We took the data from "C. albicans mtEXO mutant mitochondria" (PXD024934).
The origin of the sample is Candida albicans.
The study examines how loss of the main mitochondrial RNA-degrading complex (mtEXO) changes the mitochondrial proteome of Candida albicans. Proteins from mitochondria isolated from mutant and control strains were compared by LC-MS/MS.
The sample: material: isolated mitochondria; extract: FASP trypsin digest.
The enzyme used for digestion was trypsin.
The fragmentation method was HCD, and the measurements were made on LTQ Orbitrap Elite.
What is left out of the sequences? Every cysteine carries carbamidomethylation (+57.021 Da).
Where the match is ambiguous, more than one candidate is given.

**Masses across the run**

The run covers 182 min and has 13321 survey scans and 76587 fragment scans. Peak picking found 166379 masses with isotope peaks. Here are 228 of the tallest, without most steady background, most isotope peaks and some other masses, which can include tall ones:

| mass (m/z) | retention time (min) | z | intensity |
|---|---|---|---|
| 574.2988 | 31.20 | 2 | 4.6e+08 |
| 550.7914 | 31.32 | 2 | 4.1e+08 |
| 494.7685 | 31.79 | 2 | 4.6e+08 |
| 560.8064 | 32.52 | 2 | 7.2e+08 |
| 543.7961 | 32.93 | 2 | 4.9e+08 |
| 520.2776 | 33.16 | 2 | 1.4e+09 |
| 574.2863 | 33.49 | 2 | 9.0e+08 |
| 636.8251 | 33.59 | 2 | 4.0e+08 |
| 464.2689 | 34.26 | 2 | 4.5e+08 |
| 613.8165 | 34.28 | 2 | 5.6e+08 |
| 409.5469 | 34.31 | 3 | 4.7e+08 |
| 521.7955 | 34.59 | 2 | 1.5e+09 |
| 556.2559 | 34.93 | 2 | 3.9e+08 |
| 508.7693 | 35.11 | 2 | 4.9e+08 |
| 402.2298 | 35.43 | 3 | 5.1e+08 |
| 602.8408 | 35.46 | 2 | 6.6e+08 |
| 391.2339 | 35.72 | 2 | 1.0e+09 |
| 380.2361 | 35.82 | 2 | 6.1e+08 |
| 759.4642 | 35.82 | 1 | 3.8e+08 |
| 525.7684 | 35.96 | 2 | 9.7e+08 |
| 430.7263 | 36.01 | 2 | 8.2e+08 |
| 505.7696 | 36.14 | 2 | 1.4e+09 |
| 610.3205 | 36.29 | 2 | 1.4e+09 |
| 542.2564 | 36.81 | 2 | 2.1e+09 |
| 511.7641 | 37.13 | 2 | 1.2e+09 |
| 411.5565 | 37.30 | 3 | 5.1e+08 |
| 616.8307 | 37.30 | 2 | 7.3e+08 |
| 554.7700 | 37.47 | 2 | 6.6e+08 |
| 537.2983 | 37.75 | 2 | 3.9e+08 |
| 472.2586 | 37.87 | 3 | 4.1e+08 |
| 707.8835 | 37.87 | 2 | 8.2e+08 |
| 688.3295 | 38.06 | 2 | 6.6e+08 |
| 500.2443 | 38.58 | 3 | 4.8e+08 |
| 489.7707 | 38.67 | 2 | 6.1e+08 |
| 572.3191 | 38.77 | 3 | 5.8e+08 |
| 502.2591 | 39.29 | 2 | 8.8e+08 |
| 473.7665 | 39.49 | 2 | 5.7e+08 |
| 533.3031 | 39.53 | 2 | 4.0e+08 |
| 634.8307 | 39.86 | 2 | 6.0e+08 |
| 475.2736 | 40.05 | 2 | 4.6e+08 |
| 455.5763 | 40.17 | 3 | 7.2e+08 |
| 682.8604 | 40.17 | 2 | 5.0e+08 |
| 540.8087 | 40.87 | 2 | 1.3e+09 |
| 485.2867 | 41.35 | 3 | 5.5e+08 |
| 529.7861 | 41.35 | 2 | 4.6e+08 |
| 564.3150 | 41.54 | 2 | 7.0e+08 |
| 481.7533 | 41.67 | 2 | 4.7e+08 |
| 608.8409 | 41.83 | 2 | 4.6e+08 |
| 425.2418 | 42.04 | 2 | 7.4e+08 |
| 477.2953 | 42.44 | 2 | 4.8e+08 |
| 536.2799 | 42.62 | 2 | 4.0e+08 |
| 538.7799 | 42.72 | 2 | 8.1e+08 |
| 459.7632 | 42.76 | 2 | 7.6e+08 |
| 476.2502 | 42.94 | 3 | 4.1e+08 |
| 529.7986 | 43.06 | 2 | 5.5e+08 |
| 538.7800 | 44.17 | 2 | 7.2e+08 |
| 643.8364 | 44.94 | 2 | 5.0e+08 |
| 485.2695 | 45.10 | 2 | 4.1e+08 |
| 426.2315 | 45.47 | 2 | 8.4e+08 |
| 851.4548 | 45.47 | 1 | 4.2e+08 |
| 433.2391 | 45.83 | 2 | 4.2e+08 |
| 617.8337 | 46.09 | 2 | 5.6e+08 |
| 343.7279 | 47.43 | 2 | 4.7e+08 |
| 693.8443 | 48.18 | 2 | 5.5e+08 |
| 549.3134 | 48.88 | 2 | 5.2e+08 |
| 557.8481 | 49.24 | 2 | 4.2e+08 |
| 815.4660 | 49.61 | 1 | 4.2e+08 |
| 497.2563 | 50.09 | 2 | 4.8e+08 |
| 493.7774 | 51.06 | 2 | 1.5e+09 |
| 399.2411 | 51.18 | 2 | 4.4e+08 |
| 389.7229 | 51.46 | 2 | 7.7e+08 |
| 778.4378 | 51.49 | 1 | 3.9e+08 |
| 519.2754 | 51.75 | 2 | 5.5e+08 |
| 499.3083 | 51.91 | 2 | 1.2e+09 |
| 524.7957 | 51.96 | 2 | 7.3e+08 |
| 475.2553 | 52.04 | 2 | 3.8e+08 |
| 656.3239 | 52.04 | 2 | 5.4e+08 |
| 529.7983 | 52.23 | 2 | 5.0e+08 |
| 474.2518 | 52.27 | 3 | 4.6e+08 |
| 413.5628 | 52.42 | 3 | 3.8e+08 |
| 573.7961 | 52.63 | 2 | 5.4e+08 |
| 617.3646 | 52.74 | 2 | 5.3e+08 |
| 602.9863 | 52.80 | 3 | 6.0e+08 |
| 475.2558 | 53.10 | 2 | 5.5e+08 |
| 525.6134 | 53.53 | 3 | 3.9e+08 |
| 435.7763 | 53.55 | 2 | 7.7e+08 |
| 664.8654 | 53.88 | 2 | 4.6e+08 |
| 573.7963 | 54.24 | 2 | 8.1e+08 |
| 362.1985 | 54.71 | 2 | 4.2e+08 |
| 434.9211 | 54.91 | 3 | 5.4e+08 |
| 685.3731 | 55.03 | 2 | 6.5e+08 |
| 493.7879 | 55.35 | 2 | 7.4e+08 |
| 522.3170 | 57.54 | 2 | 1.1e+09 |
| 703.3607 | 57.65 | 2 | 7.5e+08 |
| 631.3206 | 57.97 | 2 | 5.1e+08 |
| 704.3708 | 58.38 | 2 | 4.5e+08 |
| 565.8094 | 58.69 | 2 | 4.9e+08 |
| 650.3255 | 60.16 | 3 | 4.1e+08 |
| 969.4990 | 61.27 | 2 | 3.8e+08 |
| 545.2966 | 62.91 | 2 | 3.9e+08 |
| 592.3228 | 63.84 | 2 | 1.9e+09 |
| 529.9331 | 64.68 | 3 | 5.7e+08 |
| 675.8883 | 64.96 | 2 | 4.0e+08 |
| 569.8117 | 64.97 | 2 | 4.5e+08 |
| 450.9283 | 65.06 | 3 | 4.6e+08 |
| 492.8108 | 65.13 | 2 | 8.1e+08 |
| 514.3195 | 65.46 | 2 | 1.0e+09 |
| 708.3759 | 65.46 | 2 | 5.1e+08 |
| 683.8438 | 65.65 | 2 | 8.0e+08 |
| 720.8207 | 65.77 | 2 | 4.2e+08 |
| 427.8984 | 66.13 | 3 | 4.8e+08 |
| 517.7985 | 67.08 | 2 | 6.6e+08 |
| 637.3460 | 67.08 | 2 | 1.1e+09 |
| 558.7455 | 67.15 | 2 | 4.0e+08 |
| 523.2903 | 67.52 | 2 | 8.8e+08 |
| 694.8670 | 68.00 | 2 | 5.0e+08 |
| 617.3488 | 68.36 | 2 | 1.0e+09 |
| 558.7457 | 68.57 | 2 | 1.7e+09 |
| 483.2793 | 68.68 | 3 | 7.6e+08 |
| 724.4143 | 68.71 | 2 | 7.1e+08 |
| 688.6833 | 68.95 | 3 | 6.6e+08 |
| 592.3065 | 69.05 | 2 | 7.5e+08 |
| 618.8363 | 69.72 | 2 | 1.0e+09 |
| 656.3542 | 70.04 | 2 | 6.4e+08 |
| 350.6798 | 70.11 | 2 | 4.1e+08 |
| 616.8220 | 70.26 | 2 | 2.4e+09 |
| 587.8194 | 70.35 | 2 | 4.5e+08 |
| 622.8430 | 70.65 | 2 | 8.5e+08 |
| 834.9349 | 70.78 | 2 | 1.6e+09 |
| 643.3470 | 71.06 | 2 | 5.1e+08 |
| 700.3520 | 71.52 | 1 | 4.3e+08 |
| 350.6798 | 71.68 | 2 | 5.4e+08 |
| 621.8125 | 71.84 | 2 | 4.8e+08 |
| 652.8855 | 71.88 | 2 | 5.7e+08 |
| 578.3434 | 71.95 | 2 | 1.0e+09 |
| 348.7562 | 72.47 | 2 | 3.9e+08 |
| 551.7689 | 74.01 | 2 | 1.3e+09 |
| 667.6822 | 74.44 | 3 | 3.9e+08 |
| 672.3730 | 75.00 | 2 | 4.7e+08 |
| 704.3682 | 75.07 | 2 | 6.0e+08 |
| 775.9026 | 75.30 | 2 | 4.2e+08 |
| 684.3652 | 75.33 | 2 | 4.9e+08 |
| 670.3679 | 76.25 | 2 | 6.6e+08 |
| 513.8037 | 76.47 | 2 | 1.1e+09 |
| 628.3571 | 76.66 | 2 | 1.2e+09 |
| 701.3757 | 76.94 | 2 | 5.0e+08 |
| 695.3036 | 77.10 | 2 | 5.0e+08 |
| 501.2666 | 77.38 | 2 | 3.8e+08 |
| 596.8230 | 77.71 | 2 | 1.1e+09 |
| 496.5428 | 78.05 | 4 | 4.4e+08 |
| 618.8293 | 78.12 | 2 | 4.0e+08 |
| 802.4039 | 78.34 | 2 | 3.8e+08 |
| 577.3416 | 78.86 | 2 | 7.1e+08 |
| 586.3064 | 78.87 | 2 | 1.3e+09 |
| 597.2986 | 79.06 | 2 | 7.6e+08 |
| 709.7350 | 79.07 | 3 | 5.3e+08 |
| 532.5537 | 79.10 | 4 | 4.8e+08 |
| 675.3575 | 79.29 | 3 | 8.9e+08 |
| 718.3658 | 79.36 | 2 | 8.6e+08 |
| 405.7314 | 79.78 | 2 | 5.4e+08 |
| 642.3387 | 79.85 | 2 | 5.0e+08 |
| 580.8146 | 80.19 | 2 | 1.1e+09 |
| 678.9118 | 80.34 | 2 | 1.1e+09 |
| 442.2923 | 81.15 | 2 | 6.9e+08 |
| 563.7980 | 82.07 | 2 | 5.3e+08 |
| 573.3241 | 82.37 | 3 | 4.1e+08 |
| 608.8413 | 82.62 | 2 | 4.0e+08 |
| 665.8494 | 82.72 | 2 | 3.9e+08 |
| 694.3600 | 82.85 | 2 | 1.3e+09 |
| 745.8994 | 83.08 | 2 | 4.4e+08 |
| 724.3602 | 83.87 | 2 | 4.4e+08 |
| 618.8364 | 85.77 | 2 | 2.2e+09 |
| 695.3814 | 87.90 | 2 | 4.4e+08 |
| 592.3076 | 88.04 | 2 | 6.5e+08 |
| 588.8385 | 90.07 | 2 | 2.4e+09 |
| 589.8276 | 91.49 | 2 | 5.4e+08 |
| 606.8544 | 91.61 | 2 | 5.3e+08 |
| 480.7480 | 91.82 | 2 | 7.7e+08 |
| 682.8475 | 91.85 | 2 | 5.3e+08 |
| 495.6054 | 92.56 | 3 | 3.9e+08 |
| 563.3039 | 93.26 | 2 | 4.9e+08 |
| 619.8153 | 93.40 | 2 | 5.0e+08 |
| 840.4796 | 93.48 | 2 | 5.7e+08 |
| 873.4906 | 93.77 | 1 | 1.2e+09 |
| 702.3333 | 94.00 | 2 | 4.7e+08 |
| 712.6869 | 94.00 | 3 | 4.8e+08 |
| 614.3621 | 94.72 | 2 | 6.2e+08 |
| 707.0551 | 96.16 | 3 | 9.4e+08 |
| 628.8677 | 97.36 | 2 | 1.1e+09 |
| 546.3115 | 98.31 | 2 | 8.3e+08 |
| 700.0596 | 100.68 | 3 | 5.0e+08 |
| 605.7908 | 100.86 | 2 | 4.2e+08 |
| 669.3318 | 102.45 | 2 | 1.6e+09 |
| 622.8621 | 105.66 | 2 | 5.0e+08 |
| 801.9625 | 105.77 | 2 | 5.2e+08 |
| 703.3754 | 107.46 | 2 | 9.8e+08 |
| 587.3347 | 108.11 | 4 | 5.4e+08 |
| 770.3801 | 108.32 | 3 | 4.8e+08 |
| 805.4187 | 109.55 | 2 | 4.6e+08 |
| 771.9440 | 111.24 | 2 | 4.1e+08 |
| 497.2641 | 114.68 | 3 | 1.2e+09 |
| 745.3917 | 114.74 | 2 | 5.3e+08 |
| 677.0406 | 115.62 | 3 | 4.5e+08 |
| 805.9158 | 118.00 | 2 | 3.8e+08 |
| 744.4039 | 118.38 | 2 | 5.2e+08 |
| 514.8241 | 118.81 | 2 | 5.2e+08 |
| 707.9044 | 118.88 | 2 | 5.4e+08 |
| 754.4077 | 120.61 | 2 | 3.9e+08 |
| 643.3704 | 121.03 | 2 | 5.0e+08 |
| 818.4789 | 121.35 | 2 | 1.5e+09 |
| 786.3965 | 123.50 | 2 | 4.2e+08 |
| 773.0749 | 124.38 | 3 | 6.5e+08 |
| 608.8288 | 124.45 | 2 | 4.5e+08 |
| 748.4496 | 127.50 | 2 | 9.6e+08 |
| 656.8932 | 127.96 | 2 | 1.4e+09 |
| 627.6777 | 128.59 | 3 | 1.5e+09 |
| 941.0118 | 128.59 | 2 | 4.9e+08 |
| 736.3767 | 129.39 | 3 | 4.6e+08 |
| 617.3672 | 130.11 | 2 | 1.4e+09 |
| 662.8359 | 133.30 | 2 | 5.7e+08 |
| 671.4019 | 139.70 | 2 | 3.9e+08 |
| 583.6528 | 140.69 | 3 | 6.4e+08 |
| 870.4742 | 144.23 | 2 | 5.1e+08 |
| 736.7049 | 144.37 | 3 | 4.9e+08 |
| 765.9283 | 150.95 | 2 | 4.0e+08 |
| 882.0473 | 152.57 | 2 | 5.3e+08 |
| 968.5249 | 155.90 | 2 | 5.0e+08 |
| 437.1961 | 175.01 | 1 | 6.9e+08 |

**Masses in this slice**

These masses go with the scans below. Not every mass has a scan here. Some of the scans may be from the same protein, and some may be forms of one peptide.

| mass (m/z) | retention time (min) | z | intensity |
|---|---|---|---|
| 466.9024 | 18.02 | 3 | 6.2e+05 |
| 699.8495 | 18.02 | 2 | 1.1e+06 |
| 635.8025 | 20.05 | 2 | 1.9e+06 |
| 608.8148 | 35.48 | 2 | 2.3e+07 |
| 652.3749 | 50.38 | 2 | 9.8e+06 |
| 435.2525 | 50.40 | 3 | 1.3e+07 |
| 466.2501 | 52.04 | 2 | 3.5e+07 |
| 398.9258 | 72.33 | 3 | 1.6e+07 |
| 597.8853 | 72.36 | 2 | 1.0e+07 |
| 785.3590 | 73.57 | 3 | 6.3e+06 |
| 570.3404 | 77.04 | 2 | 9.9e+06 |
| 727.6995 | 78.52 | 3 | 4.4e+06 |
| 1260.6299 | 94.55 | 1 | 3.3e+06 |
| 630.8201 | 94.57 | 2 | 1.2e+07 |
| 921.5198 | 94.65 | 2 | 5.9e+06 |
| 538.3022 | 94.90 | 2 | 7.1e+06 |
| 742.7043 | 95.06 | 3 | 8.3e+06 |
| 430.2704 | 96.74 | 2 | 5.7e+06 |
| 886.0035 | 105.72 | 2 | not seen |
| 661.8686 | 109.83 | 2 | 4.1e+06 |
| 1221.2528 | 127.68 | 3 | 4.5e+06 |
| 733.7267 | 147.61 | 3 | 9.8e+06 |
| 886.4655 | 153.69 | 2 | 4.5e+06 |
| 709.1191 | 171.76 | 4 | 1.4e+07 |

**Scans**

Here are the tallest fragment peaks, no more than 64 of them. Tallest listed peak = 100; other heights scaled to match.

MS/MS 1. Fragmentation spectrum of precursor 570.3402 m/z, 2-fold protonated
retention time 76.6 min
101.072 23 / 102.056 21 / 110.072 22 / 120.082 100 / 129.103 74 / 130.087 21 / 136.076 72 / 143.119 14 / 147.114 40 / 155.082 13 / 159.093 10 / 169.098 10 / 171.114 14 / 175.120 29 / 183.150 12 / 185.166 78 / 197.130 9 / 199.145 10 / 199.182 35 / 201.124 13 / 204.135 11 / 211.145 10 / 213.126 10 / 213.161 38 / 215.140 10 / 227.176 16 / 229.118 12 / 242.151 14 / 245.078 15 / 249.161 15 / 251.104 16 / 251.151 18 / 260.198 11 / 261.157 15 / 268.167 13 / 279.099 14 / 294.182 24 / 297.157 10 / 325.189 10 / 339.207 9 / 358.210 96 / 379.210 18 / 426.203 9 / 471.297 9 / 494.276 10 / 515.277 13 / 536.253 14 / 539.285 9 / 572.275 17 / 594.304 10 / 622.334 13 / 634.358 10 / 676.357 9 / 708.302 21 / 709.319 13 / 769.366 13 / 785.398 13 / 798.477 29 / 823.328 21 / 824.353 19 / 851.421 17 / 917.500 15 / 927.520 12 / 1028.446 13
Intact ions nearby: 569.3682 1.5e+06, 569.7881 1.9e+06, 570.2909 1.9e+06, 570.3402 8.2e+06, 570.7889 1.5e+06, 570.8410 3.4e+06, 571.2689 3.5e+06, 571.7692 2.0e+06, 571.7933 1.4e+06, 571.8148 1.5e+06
Fragment annotation: [(147.114, "y1 +K"), (260.198, "y2 +L"), (798.477, "y7"), (927.520, "y8 +E"), (213.161, "b2 +IV"), (129.103, "y1-H2O"), (130.087, "y1-NH3"), (185.166, "a2"), (101.072, "immonium Q"), (102.056, "immonium E")]
Proposed peptide: IVEPAQELLK (90%)
From: Regulator of cytoskeleton and endocytosis RVS167 (RVS167, Q59LF3)

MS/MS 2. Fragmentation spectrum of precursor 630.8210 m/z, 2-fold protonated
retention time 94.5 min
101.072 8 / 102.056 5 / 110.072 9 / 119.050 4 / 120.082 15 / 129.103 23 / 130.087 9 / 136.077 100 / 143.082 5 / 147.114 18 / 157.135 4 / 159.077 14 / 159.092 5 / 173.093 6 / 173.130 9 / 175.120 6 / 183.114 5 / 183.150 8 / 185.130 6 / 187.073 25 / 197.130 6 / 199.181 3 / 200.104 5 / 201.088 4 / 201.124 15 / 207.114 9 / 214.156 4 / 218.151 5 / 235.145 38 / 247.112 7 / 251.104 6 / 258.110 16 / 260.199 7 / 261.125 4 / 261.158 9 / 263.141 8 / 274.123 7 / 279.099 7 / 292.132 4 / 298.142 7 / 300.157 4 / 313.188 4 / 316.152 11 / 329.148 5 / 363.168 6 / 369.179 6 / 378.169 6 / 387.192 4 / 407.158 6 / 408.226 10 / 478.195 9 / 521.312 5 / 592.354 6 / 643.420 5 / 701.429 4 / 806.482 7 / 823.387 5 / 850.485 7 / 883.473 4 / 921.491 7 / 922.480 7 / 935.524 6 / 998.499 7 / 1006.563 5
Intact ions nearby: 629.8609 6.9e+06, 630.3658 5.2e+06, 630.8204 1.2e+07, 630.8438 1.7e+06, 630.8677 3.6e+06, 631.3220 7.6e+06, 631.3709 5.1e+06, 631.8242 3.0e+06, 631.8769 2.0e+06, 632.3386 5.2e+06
Fragment annotation: [(147.114, "y1 +K"), (261.158, "y2 +N"), (408.226, "y3 +F"), (521.312, "y4 +L"), (592.354, "y5 +A"), (883.473, "y7 +YQ"), (998.499, "y8 +D"), (263.141, "b2 +VY"), (378.169, "b3 +D"), (129.103, "y1-H2O"), (130.087, "y1-NH3"), (235.145, "a2"), (313.188, "int. QAL"), (363.168, "int. YQA"), (407.158, "int. DYQ"), (478.195, "int. DYQA"), (101.072, "immonium Q"), (120.082, "immonium F"), (136.077, "immonium Y")]
Proposed peptide: VYDYQALFNK (99%)
From: Nucleoporin NDC1 (CAALFM_C600560WA, A0A1D8PPE5)

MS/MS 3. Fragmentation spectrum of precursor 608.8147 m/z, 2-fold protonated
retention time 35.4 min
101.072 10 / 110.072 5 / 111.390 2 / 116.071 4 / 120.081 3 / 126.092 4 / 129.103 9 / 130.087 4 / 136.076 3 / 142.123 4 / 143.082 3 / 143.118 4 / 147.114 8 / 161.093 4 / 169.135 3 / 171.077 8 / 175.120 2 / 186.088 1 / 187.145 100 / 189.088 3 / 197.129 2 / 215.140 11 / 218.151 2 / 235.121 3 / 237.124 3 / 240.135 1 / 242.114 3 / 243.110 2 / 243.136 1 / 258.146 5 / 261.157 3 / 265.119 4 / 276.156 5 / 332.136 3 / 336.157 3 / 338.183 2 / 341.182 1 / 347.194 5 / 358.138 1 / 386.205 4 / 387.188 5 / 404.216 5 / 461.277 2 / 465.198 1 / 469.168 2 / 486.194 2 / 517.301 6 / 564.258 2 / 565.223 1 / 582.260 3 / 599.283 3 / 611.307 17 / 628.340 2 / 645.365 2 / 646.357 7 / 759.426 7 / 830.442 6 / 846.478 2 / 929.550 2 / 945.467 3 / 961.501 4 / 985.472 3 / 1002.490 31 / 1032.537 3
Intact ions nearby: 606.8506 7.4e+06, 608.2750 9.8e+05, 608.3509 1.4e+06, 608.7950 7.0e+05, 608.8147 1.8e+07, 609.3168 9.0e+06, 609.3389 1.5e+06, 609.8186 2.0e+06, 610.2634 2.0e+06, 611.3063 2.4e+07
Fragment annotation: [(147.114, "y1 +K"), (276.156, "y2 +E"), (404.216, "y3 +Q"), (517.301, "y4 +L"), (645.365, "y5 +Q"), (830.442, "y7 +AN"), (945.467, "y8 +D"), (1002.490, "y9 +G"), (215.140, "b2 +TI"), (387.188, "b4 +GD"), (129.103, "y1-H2O"), (130.087, "y1-NH3"), (258.146, "y2-H2O"), (386.205, "y3-H2O"), (985.472, "y9-NH3"), (197.129, "b2-H2O"), (187.145, "a2"), (186.088, "int. AN"), (243.110, "int. NQ"), (358.138, "int. GDAN"), (101.072, "immonium Q")]
Proposed peptide: TIGDANQLQEK (99%)
From: Nucleoporin NDC1 (CAALFM_C600560WA, A0A1D8PPE5)

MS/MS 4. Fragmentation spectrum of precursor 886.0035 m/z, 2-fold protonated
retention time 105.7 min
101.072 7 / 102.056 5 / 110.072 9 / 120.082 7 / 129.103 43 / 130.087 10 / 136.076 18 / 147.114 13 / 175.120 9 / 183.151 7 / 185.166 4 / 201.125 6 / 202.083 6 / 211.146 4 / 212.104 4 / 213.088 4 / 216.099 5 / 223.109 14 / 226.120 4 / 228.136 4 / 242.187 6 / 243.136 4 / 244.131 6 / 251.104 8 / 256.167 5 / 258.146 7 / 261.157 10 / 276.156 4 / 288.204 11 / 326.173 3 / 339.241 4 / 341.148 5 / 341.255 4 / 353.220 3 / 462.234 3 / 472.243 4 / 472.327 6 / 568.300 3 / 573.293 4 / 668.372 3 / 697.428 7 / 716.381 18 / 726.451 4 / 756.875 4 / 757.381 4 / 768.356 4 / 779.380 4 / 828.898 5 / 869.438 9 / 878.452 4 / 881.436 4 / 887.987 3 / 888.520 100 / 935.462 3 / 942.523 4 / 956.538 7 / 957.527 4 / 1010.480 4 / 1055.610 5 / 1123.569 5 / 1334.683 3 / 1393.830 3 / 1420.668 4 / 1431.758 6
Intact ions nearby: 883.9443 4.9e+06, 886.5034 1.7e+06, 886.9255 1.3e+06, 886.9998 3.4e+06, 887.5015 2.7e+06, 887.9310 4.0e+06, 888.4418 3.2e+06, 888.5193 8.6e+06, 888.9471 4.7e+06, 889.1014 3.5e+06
Fragment annotation: [(147.114, "y1 +K"), (261.157, "y2 +N"), (258.146, "b2 +KE"), (697.428, "b6"), (129.103, "y1-H2O"), (130.087, "y1-NH3"), (244.131, "y2-NH3"), (353.220, "b3-H2O"), (668.372, "b12-NH3++"), (102.056, "immonium E")]
Proposed peptide: KEIPKTTDTLKPSANK (35%); alternatively DLKDTLKPDLELIEK isolated at M+1 (25%)

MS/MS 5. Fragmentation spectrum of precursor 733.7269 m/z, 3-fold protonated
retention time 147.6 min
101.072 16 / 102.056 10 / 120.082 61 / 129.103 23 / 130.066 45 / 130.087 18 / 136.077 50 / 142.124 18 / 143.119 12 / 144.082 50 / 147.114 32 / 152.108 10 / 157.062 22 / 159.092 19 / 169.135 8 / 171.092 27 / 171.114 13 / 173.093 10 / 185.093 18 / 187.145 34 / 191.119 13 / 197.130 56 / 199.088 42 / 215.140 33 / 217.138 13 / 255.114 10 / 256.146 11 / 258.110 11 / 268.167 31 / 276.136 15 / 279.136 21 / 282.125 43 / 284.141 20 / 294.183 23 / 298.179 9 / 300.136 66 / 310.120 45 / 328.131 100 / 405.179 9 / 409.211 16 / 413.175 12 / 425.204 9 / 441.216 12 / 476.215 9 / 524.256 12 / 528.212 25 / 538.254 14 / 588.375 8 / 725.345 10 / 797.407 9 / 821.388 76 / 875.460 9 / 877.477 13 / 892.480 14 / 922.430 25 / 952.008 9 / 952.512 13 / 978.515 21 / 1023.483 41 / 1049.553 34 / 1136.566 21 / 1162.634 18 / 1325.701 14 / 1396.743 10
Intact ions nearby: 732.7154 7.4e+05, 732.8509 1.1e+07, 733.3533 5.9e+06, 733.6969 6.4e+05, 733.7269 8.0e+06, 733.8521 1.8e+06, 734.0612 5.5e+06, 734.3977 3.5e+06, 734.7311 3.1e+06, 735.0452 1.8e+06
Fragment annotation: [(147.114, "y1 +K"), (588.375, "y5"), (978.515, "y9"), (1049.553, "y10 +A"), (1162.634, "y11 +L"), (1325.701, "y12 +Y"), (1396.743, "y13 +A"), (215.140, "b2 +LT"), (129.103, "y1-H2O"), (130.087, "y1-NH3"), (875.460, "y16-NH3++"), (197.130, "b2-H2O"), (268.167, "b3-H2O"), (187.145, "a2"), (405.179, "int. FQE"), (476.215, "int. AFQE"), (101.072, "immonium Q"), (102.056, "immonium E"), (120.082, "immonium F"), (136.077, "immonium Y")]
Proposed peptide: LTAFQELAYLATSSDKEALK (90%)
From: Nucleoporin NDC1 (CAALFM_C600560WA, A0A1D8PPE5)

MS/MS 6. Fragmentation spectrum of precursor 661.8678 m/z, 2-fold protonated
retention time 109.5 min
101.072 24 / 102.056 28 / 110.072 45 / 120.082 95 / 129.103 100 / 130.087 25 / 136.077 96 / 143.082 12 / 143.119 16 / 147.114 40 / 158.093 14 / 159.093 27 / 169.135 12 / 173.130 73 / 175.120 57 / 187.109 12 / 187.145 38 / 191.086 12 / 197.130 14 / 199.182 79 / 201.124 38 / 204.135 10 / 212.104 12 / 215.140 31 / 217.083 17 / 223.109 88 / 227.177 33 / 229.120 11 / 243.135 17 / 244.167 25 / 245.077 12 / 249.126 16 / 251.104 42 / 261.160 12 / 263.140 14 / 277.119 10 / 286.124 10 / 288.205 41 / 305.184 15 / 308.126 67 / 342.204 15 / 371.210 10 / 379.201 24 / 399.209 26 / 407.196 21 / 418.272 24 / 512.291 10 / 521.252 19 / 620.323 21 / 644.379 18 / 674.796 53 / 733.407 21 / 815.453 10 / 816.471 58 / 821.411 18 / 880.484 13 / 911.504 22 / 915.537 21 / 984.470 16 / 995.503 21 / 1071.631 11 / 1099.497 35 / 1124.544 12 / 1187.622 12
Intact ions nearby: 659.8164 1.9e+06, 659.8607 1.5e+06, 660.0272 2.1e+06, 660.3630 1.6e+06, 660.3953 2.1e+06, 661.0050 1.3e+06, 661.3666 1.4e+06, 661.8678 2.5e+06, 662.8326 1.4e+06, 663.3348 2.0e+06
Fragment annotation: [(147.114, "y1 +K"), (204.135, "y2 +G"), (305.184, "y3 +T"), (418.272, "y4 +I"), (816.471, "y8"), (915.537, "y9 +V"), (1071.631, "y11 +GV"), (251.104, "b2 +SY"), (308.126, "b3 +G"), (407.196, "b4 +V"), (129.103, "y1-H2O"), (130.087, "y1-NH3"), (187.109, "y2-NH3"), (223.109, "a2"), (379.201, "a4"), (286.124, "int. PMG"), (399.209, "int. PMGL"), (512.291, "int. PMGLI"), (136.077, "immonium Y")]
Proposed peptide: SYGVVPMGLITGK isolated at M+1 (99%)
From: Mitochondrial inner membrane protease subunit (IMP1, Q5AHZ1)

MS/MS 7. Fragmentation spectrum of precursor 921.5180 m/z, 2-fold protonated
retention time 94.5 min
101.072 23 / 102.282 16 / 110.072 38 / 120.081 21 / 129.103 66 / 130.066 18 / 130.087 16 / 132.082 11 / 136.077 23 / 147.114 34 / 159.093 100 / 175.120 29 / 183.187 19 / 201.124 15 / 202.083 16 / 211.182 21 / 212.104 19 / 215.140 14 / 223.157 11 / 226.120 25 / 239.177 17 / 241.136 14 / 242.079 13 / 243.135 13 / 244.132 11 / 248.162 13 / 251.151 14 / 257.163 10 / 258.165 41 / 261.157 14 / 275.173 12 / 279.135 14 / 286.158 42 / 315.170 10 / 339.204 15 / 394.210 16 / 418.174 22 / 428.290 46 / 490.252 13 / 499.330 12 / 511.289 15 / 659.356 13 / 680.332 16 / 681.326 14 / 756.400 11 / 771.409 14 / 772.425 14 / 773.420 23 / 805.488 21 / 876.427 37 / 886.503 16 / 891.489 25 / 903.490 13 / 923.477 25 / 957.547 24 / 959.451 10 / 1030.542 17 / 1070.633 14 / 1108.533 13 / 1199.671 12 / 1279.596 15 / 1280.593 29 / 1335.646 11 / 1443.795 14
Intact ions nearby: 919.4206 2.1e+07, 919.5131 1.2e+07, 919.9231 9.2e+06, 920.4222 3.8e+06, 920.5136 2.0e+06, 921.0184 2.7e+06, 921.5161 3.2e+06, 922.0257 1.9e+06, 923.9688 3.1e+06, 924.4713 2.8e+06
Fragment annotation: [(147.114, "y1 +K"), (275.173, "y2 +Q"), (773.420, "y6"), (886.503, "y7 +I"), (957.547, "y8 +A"), (1070.633, "y9 +I"), (1199.671, "y10 +E"), (286.158, "b2 +WV"), (771.409, "b6"), (129.103, "y1-H2O"), (130.087, "y1-NH3"), (257.163, "y2-H2O"), (756.400, "y6-NH3"), (258.165, "a2"), (101.072, "immonium Q"), (159.093, "immonium W")]
Proposed peptide: WVIDKEIAIQQEIQK isolated at M+1 (99%)
From: Nucleoporin NDC1 (CAALFM_C600560WA, A0A1D8PPE5)

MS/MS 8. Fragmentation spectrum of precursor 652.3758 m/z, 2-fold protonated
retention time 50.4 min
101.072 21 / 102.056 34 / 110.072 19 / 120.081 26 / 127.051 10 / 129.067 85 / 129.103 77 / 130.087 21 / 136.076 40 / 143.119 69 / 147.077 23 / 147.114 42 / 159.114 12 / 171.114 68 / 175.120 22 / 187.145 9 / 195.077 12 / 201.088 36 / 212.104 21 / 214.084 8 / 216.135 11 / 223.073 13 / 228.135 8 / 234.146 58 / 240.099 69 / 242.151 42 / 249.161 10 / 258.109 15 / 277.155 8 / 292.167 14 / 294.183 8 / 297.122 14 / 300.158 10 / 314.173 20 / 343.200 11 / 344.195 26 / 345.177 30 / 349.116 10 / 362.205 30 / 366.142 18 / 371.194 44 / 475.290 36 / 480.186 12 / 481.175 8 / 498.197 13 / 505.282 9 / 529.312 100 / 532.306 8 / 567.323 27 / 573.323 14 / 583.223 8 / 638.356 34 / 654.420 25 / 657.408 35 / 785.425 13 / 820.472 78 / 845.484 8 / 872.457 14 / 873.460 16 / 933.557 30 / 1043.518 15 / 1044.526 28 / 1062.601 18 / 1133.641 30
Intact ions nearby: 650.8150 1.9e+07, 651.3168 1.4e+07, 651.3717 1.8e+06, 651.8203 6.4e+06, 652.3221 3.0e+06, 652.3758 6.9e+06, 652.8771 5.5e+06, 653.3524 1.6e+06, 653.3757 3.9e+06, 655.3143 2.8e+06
Fragment annotation: [(175.120, "y1 +R"), (529.312, "y5"), (657.408, "y6 +K"), (820.472, "y7 +Y"), (933.557, "y8 +I"), (1062.601, "y9 +E"), (1133.641, "y10 +A"), (567.323, "y10++"), (171.114, "b2 +AV"), (242.151, "b3 +A"), (371.194, "b4 +E"), (143.119, "a2"), (343.200, "a4"), (300.158, "int. VAE"), (314.173, "int. AEI"), (102.056, "immonium E"), (136.076, "immonium Y")]
Proposed peptide: AVAEIYKPISGR (99%)
From: Regulator of cytoskeleton and endocytosis RVS167 (RVS167, Q59LF3)
Further peaks fit a co-eluting peptide: EQGNSFYLQSK/2 at m/z 650.82, with y1 147.114, y2 234.146, b2 258.109, y3 362.205, y4 475.290, y5 638.356, y6 785.425, y7 872.457, y9 1043.518

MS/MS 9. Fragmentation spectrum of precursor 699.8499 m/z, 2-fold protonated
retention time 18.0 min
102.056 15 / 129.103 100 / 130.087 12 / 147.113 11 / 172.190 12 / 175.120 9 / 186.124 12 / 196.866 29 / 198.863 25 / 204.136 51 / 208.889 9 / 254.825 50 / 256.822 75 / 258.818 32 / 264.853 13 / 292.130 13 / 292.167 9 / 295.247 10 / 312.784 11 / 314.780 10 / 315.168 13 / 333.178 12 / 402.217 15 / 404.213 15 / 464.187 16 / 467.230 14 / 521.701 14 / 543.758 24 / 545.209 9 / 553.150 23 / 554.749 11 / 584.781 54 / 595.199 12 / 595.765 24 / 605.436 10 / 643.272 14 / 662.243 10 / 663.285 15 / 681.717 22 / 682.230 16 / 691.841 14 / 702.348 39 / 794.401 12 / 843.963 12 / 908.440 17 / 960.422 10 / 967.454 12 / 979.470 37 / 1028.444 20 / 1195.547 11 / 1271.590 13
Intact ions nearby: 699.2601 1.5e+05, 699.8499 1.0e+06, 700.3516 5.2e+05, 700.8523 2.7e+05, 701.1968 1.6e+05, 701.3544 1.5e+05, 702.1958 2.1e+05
Fragment annotation: [(147.113, "y1 +K"), (204.136, "y2 +G"), (333.178, "y3 +E"), (404.213, "y4 +A"), (794.401, "y8"), (908.440, "y9 +N"), (979.470, "y10 +A"), (292.167, "b2 +KY"), (1195.547, "b11"), (129.103, "y1-H2O"), (130.087, "y1-NH3"), (186.124, "y2-H2O"), (315.168, "y3-H2O"), (402.217, "b3-H2O"), (102.056, "immonium E")]
Proposed peptide: KYQANTSTTAEGK (99%)
From: Nucleoporin NDC1 (CAALFM_C600560WA, A0A1D8PPE5)

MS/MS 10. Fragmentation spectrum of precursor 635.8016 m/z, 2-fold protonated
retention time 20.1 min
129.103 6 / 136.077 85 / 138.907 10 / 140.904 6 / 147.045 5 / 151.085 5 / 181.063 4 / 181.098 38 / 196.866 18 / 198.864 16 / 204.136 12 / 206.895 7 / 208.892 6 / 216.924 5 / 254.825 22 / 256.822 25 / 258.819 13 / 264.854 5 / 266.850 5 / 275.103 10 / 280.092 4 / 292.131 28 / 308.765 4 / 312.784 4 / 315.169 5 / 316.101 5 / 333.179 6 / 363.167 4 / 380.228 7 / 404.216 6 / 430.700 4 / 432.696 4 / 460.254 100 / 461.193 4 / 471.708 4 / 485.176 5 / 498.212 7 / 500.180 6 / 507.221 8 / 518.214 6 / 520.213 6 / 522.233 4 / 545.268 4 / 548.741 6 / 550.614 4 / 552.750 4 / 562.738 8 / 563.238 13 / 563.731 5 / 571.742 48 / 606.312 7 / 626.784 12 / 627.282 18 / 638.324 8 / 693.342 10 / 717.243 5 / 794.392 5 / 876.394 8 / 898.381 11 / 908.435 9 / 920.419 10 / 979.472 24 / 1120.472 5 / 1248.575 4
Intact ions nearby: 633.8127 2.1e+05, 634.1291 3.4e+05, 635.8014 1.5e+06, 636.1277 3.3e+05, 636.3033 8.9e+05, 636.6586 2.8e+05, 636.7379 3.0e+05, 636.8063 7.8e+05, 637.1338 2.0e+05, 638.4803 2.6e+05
Compared with scan 9, the neutral mass is about 128.10 Da lighter. Shared peaks include scan 9's y2, y3, y4, y8, y9 and y10.
Fragment annotation: [(204.136, "y2 +GK"), (333.179, "y3 +E"), (404.216, "y4 +A"), (606.312, "y6 +TT"), (693.342, "y7 +S"), (794.392, "y8 +T"), (908.435, "y9 +N"), (979.472, "y10 +A"), (292.131, "b2 +YQ"), (363.167, "b3 +A"), (129.103, "y1-H2O"), (315.169, "y3-H2O"), (545.268, "y11-H2O++"), (275.103, "b2-NH3"), (920.419, "b9-H2O"), (136.077, "immonium Y")]
Proposed peptide: YQANTSTTAEGK (99%)
From: Nucleoporin NDC1 (CAALFM_C600560WA, A0A1D8PPE5)

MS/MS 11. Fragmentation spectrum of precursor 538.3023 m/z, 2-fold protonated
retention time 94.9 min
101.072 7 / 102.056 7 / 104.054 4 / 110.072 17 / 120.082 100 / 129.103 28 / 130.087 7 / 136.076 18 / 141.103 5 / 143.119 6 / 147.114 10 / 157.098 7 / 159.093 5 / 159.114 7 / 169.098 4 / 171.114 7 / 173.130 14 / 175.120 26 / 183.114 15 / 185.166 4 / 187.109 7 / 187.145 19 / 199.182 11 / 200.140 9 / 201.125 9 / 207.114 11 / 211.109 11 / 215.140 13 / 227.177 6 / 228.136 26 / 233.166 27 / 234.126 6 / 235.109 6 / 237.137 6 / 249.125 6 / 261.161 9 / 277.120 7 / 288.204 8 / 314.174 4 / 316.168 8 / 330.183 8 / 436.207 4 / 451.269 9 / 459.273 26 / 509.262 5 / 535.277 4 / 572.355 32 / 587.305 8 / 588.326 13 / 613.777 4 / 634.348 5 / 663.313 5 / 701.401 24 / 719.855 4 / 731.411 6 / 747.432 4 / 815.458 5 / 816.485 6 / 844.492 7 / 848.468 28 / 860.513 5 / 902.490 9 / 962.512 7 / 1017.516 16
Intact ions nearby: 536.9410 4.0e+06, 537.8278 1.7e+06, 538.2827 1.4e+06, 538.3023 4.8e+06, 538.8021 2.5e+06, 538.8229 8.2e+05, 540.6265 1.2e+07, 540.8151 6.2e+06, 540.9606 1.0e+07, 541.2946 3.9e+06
Fragment annotation: [(175.120, "y1 +R"), (288.204, "y2 +I"), (459.273, "y4 +GN"), (572.355, "y5 +I"), (701.401, "y6 +E"), (848.468, "y7 +F"), (962.512, "y8 +N"), (228.136, "b2 +LN"), (211.109, "b2-NH3"), (200.140, "a2"), (102.056, "immonium E"), (120.082, "immonium F")]
Proposed peptide: LNFEIGNIR (99%)
From: Nucleoporin NDC1 (CAALFM_C600560WA, A0A1D8PPE5)

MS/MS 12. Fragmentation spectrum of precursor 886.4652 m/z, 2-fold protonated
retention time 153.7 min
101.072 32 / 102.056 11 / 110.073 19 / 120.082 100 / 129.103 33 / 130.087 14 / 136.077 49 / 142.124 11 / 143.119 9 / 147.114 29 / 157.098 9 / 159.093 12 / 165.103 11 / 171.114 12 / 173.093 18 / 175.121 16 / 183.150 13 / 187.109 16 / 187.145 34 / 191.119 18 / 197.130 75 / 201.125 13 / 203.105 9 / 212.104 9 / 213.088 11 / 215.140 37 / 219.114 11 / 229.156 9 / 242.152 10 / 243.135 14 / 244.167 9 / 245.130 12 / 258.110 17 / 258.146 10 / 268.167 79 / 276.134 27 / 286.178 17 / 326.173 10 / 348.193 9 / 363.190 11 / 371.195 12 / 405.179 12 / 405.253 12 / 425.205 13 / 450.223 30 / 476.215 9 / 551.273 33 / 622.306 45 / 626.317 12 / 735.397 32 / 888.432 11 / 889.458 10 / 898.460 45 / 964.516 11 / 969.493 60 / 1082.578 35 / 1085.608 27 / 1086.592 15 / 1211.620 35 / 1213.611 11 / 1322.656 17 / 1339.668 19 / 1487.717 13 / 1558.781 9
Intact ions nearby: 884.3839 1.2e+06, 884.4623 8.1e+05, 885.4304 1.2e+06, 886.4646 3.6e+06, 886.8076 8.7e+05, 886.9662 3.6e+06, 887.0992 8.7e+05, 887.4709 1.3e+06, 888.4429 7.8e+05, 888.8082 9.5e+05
Fragment annotation: no assignments
Proposed peptide: no confident match

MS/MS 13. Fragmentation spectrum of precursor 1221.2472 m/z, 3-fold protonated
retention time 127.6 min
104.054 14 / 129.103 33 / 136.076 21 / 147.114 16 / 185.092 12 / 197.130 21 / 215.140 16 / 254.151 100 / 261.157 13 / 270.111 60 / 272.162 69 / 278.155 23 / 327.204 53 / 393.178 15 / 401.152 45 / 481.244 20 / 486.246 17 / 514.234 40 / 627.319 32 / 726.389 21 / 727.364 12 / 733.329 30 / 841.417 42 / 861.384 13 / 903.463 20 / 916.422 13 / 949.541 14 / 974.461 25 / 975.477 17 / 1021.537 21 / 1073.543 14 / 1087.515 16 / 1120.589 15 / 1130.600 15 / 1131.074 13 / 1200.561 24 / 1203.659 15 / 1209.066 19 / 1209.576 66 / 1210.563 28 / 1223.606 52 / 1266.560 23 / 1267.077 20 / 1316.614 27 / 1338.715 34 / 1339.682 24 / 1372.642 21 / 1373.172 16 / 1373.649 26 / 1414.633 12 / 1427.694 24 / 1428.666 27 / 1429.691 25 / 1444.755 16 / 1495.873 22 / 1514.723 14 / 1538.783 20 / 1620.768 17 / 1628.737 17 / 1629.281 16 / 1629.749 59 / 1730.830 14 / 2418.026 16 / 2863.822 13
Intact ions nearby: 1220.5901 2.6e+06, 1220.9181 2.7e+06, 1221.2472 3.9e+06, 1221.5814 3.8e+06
Fragment annotation: [(147.114, "y1 +K"), (261.157, "y2 +N"), (481.244, "y4 +GY"), (733.329, "y6 +HD"), (861.384, "y7 +Q"), (974.461, "y8 +I"), (1629.749, "y14"), (1730.830, "y15 +T"), (1209.576, "y22++"), (1267.077, "y23++ +D"), (1316.614, "y24++ +V"), (1373.172, "y25++ +L"), (1429.691, "y26++ +I"), (215.140, "b2 +IT"), (272.162, "b3 +G"), (916.422, "b9"), (1427.694, "b14"), (1514.723, "b15 +S"), (129.103, "y1-H2O"), (1200.561, "y22-H2O++"), (1620.768, "y30-H2O++"), (197.130, "b2-H2O"), (254.151, "b3-H2O"), (185.092, "int. PS"), (270.111, "int. PGD"), (401.152, "int. MPGD"), (514.234, "int. PGDMI"), (627.319, "int. PGDMIL"), (104.054, "immonium M"), (136.076, "immonium Y")]
Proposed peptide: ITGMPGDMILVDPSSSSELTN(+0.98)SPNEIIQHDGYNK isolated at M+1 (85%)
From: Mitochondrial inner membrane protease subunit (IMP1, Q5AHZ1)

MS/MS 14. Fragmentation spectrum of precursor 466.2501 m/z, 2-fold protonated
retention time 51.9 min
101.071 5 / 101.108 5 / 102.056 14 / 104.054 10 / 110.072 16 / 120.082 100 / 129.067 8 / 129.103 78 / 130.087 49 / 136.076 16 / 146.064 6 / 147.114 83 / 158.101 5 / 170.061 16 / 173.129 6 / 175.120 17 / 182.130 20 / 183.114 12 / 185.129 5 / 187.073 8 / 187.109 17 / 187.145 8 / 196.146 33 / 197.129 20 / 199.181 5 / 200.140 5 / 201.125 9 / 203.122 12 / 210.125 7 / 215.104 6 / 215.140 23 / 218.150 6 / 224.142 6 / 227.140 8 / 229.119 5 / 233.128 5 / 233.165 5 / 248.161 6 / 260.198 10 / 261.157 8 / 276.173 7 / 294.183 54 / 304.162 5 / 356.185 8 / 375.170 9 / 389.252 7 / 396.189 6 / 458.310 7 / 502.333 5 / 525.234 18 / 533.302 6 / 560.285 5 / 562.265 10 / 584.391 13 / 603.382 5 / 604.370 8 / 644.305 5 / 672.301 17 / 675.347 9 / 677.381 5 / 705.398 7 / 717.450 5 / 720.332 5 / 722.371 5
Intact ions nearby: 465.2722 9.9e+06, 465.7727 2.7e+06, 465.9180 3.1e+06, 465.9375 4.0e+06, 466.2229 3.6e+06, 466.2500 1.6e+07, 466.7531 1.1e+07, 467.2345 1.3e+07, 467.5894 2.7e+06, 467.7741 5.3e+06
Fragment annotation: no assignments
Proposed peptide: unidentified

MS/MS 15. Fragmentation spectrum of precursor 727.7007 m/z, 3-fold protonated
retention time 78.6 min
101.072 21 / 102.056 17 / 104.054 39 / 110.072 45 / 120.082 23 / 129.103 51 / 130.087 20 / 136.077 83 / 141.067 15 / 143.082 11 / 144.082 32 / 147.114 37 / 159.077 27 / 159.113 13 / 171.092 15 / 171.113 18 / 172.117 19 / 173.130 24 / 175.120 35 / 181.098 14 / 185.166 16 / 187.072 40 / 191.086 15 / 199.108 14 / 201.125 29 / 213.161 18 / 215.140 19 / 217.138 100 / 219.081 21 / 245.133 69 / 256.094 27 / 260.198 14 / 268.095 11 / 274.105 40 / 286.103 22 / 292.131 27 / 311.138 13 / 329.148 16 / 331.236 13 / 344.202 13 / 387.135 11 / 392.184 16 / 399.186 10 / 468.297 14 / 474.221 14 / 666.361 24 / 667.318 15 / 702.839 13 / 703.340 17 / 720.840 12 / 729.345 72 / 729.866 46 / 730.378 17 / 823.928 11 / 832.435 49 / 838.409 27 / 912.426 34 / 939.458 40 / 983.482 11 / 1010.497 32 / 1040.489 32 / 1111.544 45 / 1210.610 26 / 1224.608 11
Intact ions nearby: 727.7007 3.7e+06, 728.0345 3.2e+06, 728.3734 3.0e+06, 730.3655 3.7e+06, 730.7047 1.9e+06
Fragment annotation: [(147.114, "y1 +K"), (260.198, "y2 +L"), (331.236, "y3 +A"), (468.297, "y4 +H"), (1224.608, "y10"), (832.435, "y14++"), (187.072, "b2 +GE"), (274.105, "b3 +S"), (129.103, "y1-H2O"), (130.087, "y1-NH3"), (823.928, "y14-NH3++"), (256.094, "b3-H2O"), (387.135, "b4-H2O"), (939.458, "b9-H2O"), (159.077, "a2"), (101.072, "immonium Q"), (102.056, "immonium E"), (104.054, "immonium M"), (110.072, "immonium H"), (136.077, "immonium Y")]
Proposed peptide: GESMLPTLQNQHDYVHALK (90%)
From: Mitochondrial inner membrane protease subunit (IMP1, Q5AHZ1)

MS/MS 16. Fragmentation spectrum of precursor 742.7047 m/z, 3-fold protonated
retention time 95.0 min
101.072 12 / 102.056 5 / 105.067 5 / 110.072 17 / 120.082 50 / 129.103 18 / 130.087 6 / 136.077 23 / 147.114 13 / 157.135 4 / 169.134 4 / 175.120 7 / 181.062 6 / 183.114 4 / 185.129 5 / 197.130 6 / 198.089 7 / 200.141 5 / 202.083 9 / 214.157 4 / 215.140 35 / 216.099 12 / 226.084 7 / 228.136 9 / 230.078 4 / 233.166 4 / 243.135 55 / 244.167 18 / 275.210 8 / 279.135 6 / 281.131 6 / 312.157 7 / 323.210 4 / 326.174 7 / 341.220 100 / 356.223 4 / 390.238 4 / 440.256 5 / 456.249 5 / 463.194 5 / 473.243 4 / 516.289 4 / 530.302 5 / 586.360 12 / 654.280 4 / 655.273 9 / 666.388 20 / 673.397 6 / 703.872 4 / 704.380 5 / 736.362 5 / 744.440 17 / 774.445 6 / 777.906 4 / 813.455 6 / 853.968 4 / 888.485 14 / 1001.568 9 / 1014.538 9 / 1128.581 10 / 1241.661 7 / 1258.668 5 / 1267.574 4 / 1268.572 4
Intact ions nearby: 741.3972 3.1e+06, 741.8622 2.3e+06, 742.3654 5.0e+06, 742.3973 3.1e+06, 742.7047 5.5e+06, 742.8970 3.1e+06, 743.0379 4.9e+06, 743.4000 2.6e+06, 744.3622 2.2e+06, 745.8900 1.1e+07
Fragment annotation: [(147.114, "y1 +K"), (275.210, "y2 +K"), (390.238, "y3 +D"), (586.360, "y5 +PV"), (673.397, "y6 +S"), (774.445, "y7 +T"), (888.485, "y8 +N"), (1001.568, "y9 +I"), (703.872, "y13++"), (129.103, "y1-H2O"), (130.087, "y1-NH3"), (226.084, "b2-NH3"), (655.273, "b6-NH3"), (101.072, "a1"), (736.362, "parent-H2O+++"), (312.157, "int. PVD"), (440.256, "int. PVDK"), (120.082, "immonium F")]
Proposed peptide: QNSDNLFGNSFINTSPVDKK isolated at M+1 (90%)
From: Nucleoporin NDC1 (CAALFM_C600560WA, A0A1D8PPE5)

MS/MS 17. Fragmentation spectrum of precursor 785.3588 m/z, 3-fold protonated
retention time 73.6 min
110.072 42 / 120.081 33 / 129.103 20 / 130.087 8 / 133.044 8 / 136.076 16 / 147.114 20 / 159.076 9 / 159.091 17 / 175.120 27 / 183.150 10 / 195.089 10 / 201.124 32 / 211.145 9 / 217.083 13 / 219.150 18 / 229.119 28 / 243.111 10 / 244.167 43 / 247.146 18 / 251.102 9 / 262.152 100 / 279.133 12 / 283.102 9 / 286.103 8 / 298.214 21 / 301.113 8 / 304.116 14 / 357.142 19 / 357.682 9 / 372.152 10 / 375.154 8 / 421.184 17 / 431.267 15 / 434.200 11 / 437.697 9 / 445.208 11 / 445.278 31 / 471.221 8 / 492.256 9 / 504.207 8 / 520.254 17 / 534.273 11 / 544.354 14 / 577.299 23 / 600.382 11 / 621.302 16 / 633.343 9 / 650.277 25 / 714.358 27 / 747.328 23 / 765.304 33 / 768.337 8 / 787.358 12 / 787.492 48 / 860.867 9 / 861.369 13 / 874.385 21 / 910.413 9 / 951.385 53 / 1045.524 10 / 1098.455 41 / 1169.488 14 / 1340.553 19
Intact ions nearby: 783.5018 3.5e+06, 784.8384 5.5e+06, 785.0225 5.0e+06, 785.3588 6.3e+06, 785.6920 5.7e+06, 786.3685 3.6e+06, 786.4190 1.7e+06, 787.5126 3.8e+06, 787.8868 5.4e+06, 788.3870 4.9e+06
Fragment annotation: [(175.120, "y1 +R"), (262.152, "y2 +S"), (577.299, "y5 +SLD"), (714.358, "y6 +H"), (357.682, "y6++"), (874.385, "y7 +C"), (437.697, "y7++"), (860.867, "y14++"), (747.328, "y19+++"), (211.145, "b2 +IP"), (534.273, "b5 +EGH"), (633.343, "b6 +V"), (183.150, "a2"), (421.184, "int. PEGH"), (520.254, "int. PEGHV"), (110.072, "immonium H"), (133.044, "immonium C(cam)"), (159.091, "immonium W"), (861.369, "y14++ isotope")]
Proposed peptide: IPEGHVWCTGDNLCHSLDSR isolated at M+1 (90%)
From: Mitochondrial inner membrane protease subunit (IMP1, Q5AHZ1)

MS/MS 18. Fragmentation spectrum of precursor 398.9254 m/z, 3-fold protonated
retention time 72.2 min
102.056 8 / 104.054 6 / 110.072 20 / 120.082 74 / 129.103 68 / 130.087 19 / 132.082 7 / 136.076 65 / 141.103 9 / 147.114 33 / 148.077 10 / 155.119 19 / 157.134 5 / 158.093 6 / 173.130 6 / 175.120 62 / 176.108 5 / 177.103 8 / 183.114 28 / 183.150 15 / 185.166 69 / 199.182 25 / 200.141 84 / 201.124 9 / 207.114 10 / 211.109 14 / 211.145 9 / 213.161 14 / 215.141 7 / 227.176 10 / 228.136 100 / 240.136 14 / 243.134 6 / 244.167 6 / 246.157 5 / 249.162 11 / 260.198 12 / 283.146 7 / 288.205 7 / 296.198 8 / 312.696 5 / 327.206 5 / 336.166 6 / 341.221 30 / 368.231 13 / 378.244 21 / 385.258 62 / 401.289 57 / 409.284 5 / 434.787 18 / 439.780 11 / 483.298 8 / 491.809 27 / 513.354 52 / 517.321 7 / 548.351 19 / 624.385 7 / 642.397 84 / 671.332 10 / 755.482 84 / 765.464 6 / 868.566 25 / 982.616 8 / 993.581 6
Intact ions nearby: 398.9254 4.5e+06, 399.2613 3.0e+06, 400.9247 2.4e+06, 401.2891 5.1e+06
Fragment annotation: [(175.120, "y1 +R"), (288.205, "y2 +I"), (385.258, "y3 +P"), (513.354, "y4 +K"), (642.397, "y5 +E"), (755.482, "y6 +L"), (378.244, "y6++"), (868.566, "y7 +L"), (434.787, "y7++"), (982.616, "y8 +N"), (491.809, "y8++"), (548.351, "y9++ +L"), (213.161, "b2 +VL"), (327.206, "b3 +N"), (158.093, "y1-NH3"), (368.231, "y3-NH3"), (624.385, "y5-H2O"), (312.696, "y5-H2O++"), (483.298, "y8-NH3++"), (185.166, "a2"), (183.150, "int. PI-CO"), (199.182, "int. LL-CO"), (200.141, "int. LN-CO"), (211.145, "int. PI"), (215.141, "int. LE-CO"), (227.176, "int. LL"), (228.136, "int. LN"), (243.134, "int. LE"), (341.221, "int. LNL"), (102.056, "immonium E")]
Proposed peptide: VLNLLEKPIR (99%)
From: Nucleoporin NDC1 (CAALFM_C600560WA, A0A1D8PPE5)

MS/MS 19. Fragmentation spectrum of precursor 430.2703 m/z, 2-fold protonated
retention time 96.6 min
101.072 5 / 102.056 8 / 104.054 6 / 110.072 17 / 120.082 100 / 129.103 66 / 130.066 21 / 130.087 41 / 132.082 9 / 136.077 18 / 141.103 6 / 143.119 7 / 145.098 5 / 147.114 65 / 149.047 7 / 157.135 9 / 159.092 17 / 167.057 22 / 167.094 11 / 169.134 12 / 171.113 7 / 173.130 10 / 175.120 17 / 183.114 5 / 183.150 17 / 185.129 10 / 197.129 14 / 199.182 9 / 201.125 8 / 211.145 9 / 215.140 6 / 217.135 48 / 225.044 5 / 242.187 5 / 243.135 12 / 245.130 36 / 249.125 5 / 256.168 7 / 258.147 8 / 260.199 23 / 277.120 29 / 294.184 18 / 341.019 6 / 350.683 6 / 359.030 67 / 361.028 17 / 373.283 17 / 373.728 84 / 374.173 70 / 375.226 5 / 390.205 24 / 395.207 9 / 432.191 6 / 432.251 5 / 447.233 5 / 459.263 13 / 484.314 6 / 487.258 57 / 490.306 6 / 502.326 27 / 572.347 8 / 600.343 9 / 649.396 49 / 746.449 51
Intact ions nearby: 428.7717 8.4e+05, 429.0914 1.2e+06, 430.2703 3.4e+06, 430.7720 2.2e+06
Fragment annotation: [(147.114, "y1 +K"), (260.199, "y2 +L"), (373.283, "y3 +L"), (502.326, "y4 +E"), (649.396, "y5 +F"), (746.449, "y6 +P"), (373.728, "y6++"), (211.145, "b2 +IP"), (487.258, "b4 +FE"), (600.343, "b5 +L"), (129.103, "y1-H2O"), (130.087, "y1-NH3"), (242.187, "y2-H2O"), (484.314, "y4-H2O"), (183.150, "a2"), (459.263, "a4"), (572.347, "a5"), (215.140, "int. EL-CO"), (217.135, "int. PF-CO"), (243.135, "int. EL"), (245.130, "int. PF"), (249.125, "int. FE-CO"), (277.120, "int. FE"), (374.173, "int. PFE"), (390.205, "int. FEL"), (102.056, "immonium E"), (120.082, "immonium F")]
Proposed peptide: IPFELLK (99%)
From: Dsl1p (DSL1, A0A1D8PTD9)

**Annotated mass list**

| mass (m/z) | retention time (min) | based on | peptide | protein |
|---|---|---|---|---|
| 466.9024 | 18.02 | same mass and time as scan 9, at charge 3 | KYQANTSTTAEGK | Nucleoporin NDC1 (A0A1D8PPE5) |
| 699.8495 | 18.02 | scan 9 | KYQANTSTTAEGK | Nucleoporin NDC1 (A0A1D8PPE5) |
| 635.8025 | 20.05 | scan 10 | YQANTSTTAEGK | Nucleoporin NDC1 (A0A1D8PPE5) |
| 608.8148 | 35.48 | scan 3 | TIGDANQLQEK | Nucleoporin NDC1 (A0A1D8PPE5) |
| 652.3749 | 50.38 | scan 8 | AVAEIYKPISGR | RVS167 |
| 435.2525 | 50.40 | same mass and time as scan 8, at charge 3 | AVAEIYKPISGR | RVS167 |
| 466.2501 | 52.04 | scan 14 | not assigned | - |
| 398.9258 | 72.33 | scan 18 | VLNLLEKPIR | Nucleoporin NDC1 (A0A1D8PPE5) |
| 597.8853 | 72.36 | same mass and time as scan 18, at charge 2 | VLNLLEKPIR | Nucleoporin NDC1 (A0A1D8PPE5) |
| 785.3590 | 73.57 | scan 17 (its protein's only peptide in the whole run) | IPEGHVWCTGDNLCHSLDSR isolated at M+1 | IMP1 (rests on one peptide) |
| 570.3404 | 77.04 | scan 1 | IVEPAQELLK | RVS167 |
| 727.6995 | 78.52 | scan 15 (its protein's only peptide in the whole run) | GESMLPTLQNQHDYVHALK | IMP1 (rests on one peptide) |
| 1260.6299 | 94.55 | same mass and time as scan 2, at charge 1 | VYDYQALFNK | Nucleoporin NDC1 (A0A1D8PPE5) |
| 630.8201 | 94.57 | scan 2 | VYDYQALFNK | Nucleoporin NDC1 (A0A1D8PPE5) |
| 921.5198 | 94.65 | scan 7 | WVIDKEIAIQQEIQK isolated at M+1 | Nucleoporin NDC1 (A0A1D8PPE5) |
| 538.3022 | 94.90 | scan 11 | LNFEIGNIR | Nucleoporin NDC1 (A0A1D8PPE5) |
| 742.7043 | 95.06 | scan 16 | QNSDNLFGNSFINTSPVDKK isolated at M+1 | Nucleoporin NDC1 (A0A1D8PPE5) |
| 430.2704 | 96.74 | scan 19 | IPFELLK | DSL1 |
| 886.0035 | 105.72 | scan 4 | KEIPKTTDTLKPSANK (only a guess) | - |
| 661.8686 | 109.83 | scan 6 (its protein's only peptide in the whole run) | SYGVVPMGLITGK isolated at M+1 | IMP1 (rests on one peptide) |
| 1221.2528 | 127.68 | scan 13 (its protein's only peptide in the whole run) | ITGMPGDMILVDPSSSSELTN(+0.98)SPNEIIQHDGYNK isolated at M+1 | IMP1 (rests on one peptide) |
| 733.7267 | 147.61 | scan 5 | LTAFQELAYLATSSDKEALK | Nucleoporin NDC1 (A0A1D8PPE5) |
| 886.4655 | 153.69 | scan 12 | not assigned | - |
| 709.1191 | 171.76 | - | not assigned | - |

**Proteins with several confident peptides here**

- Scans 1 and 8: 2 peptides of Regulator of cytoskeleton and endocytosis RVS167 (RVS167, Q59LF3). These scans cover residues 73-84 and 128-137 of its 440 residues.
- Scans 2, 3, 5, 7, 9, 10, 11, 16 and 18: 9 peptides of Nucleoporin NDC1 (CAALFM_C600560WA, A0A1D8PPE5). These scans cover residues 11-20, 188-196, 327-346, 411-430, 437-449, 476-486, 565-574 and 639-653 of its 662 residues.
- Scans 6, 13, 15 and 17: 4 peptides of Mitochondrial inner membrane protease subunit (IMP1, Q5AHZ1). These scans cover residues 39-57, 87-120 and 124-156 of its 183 residues.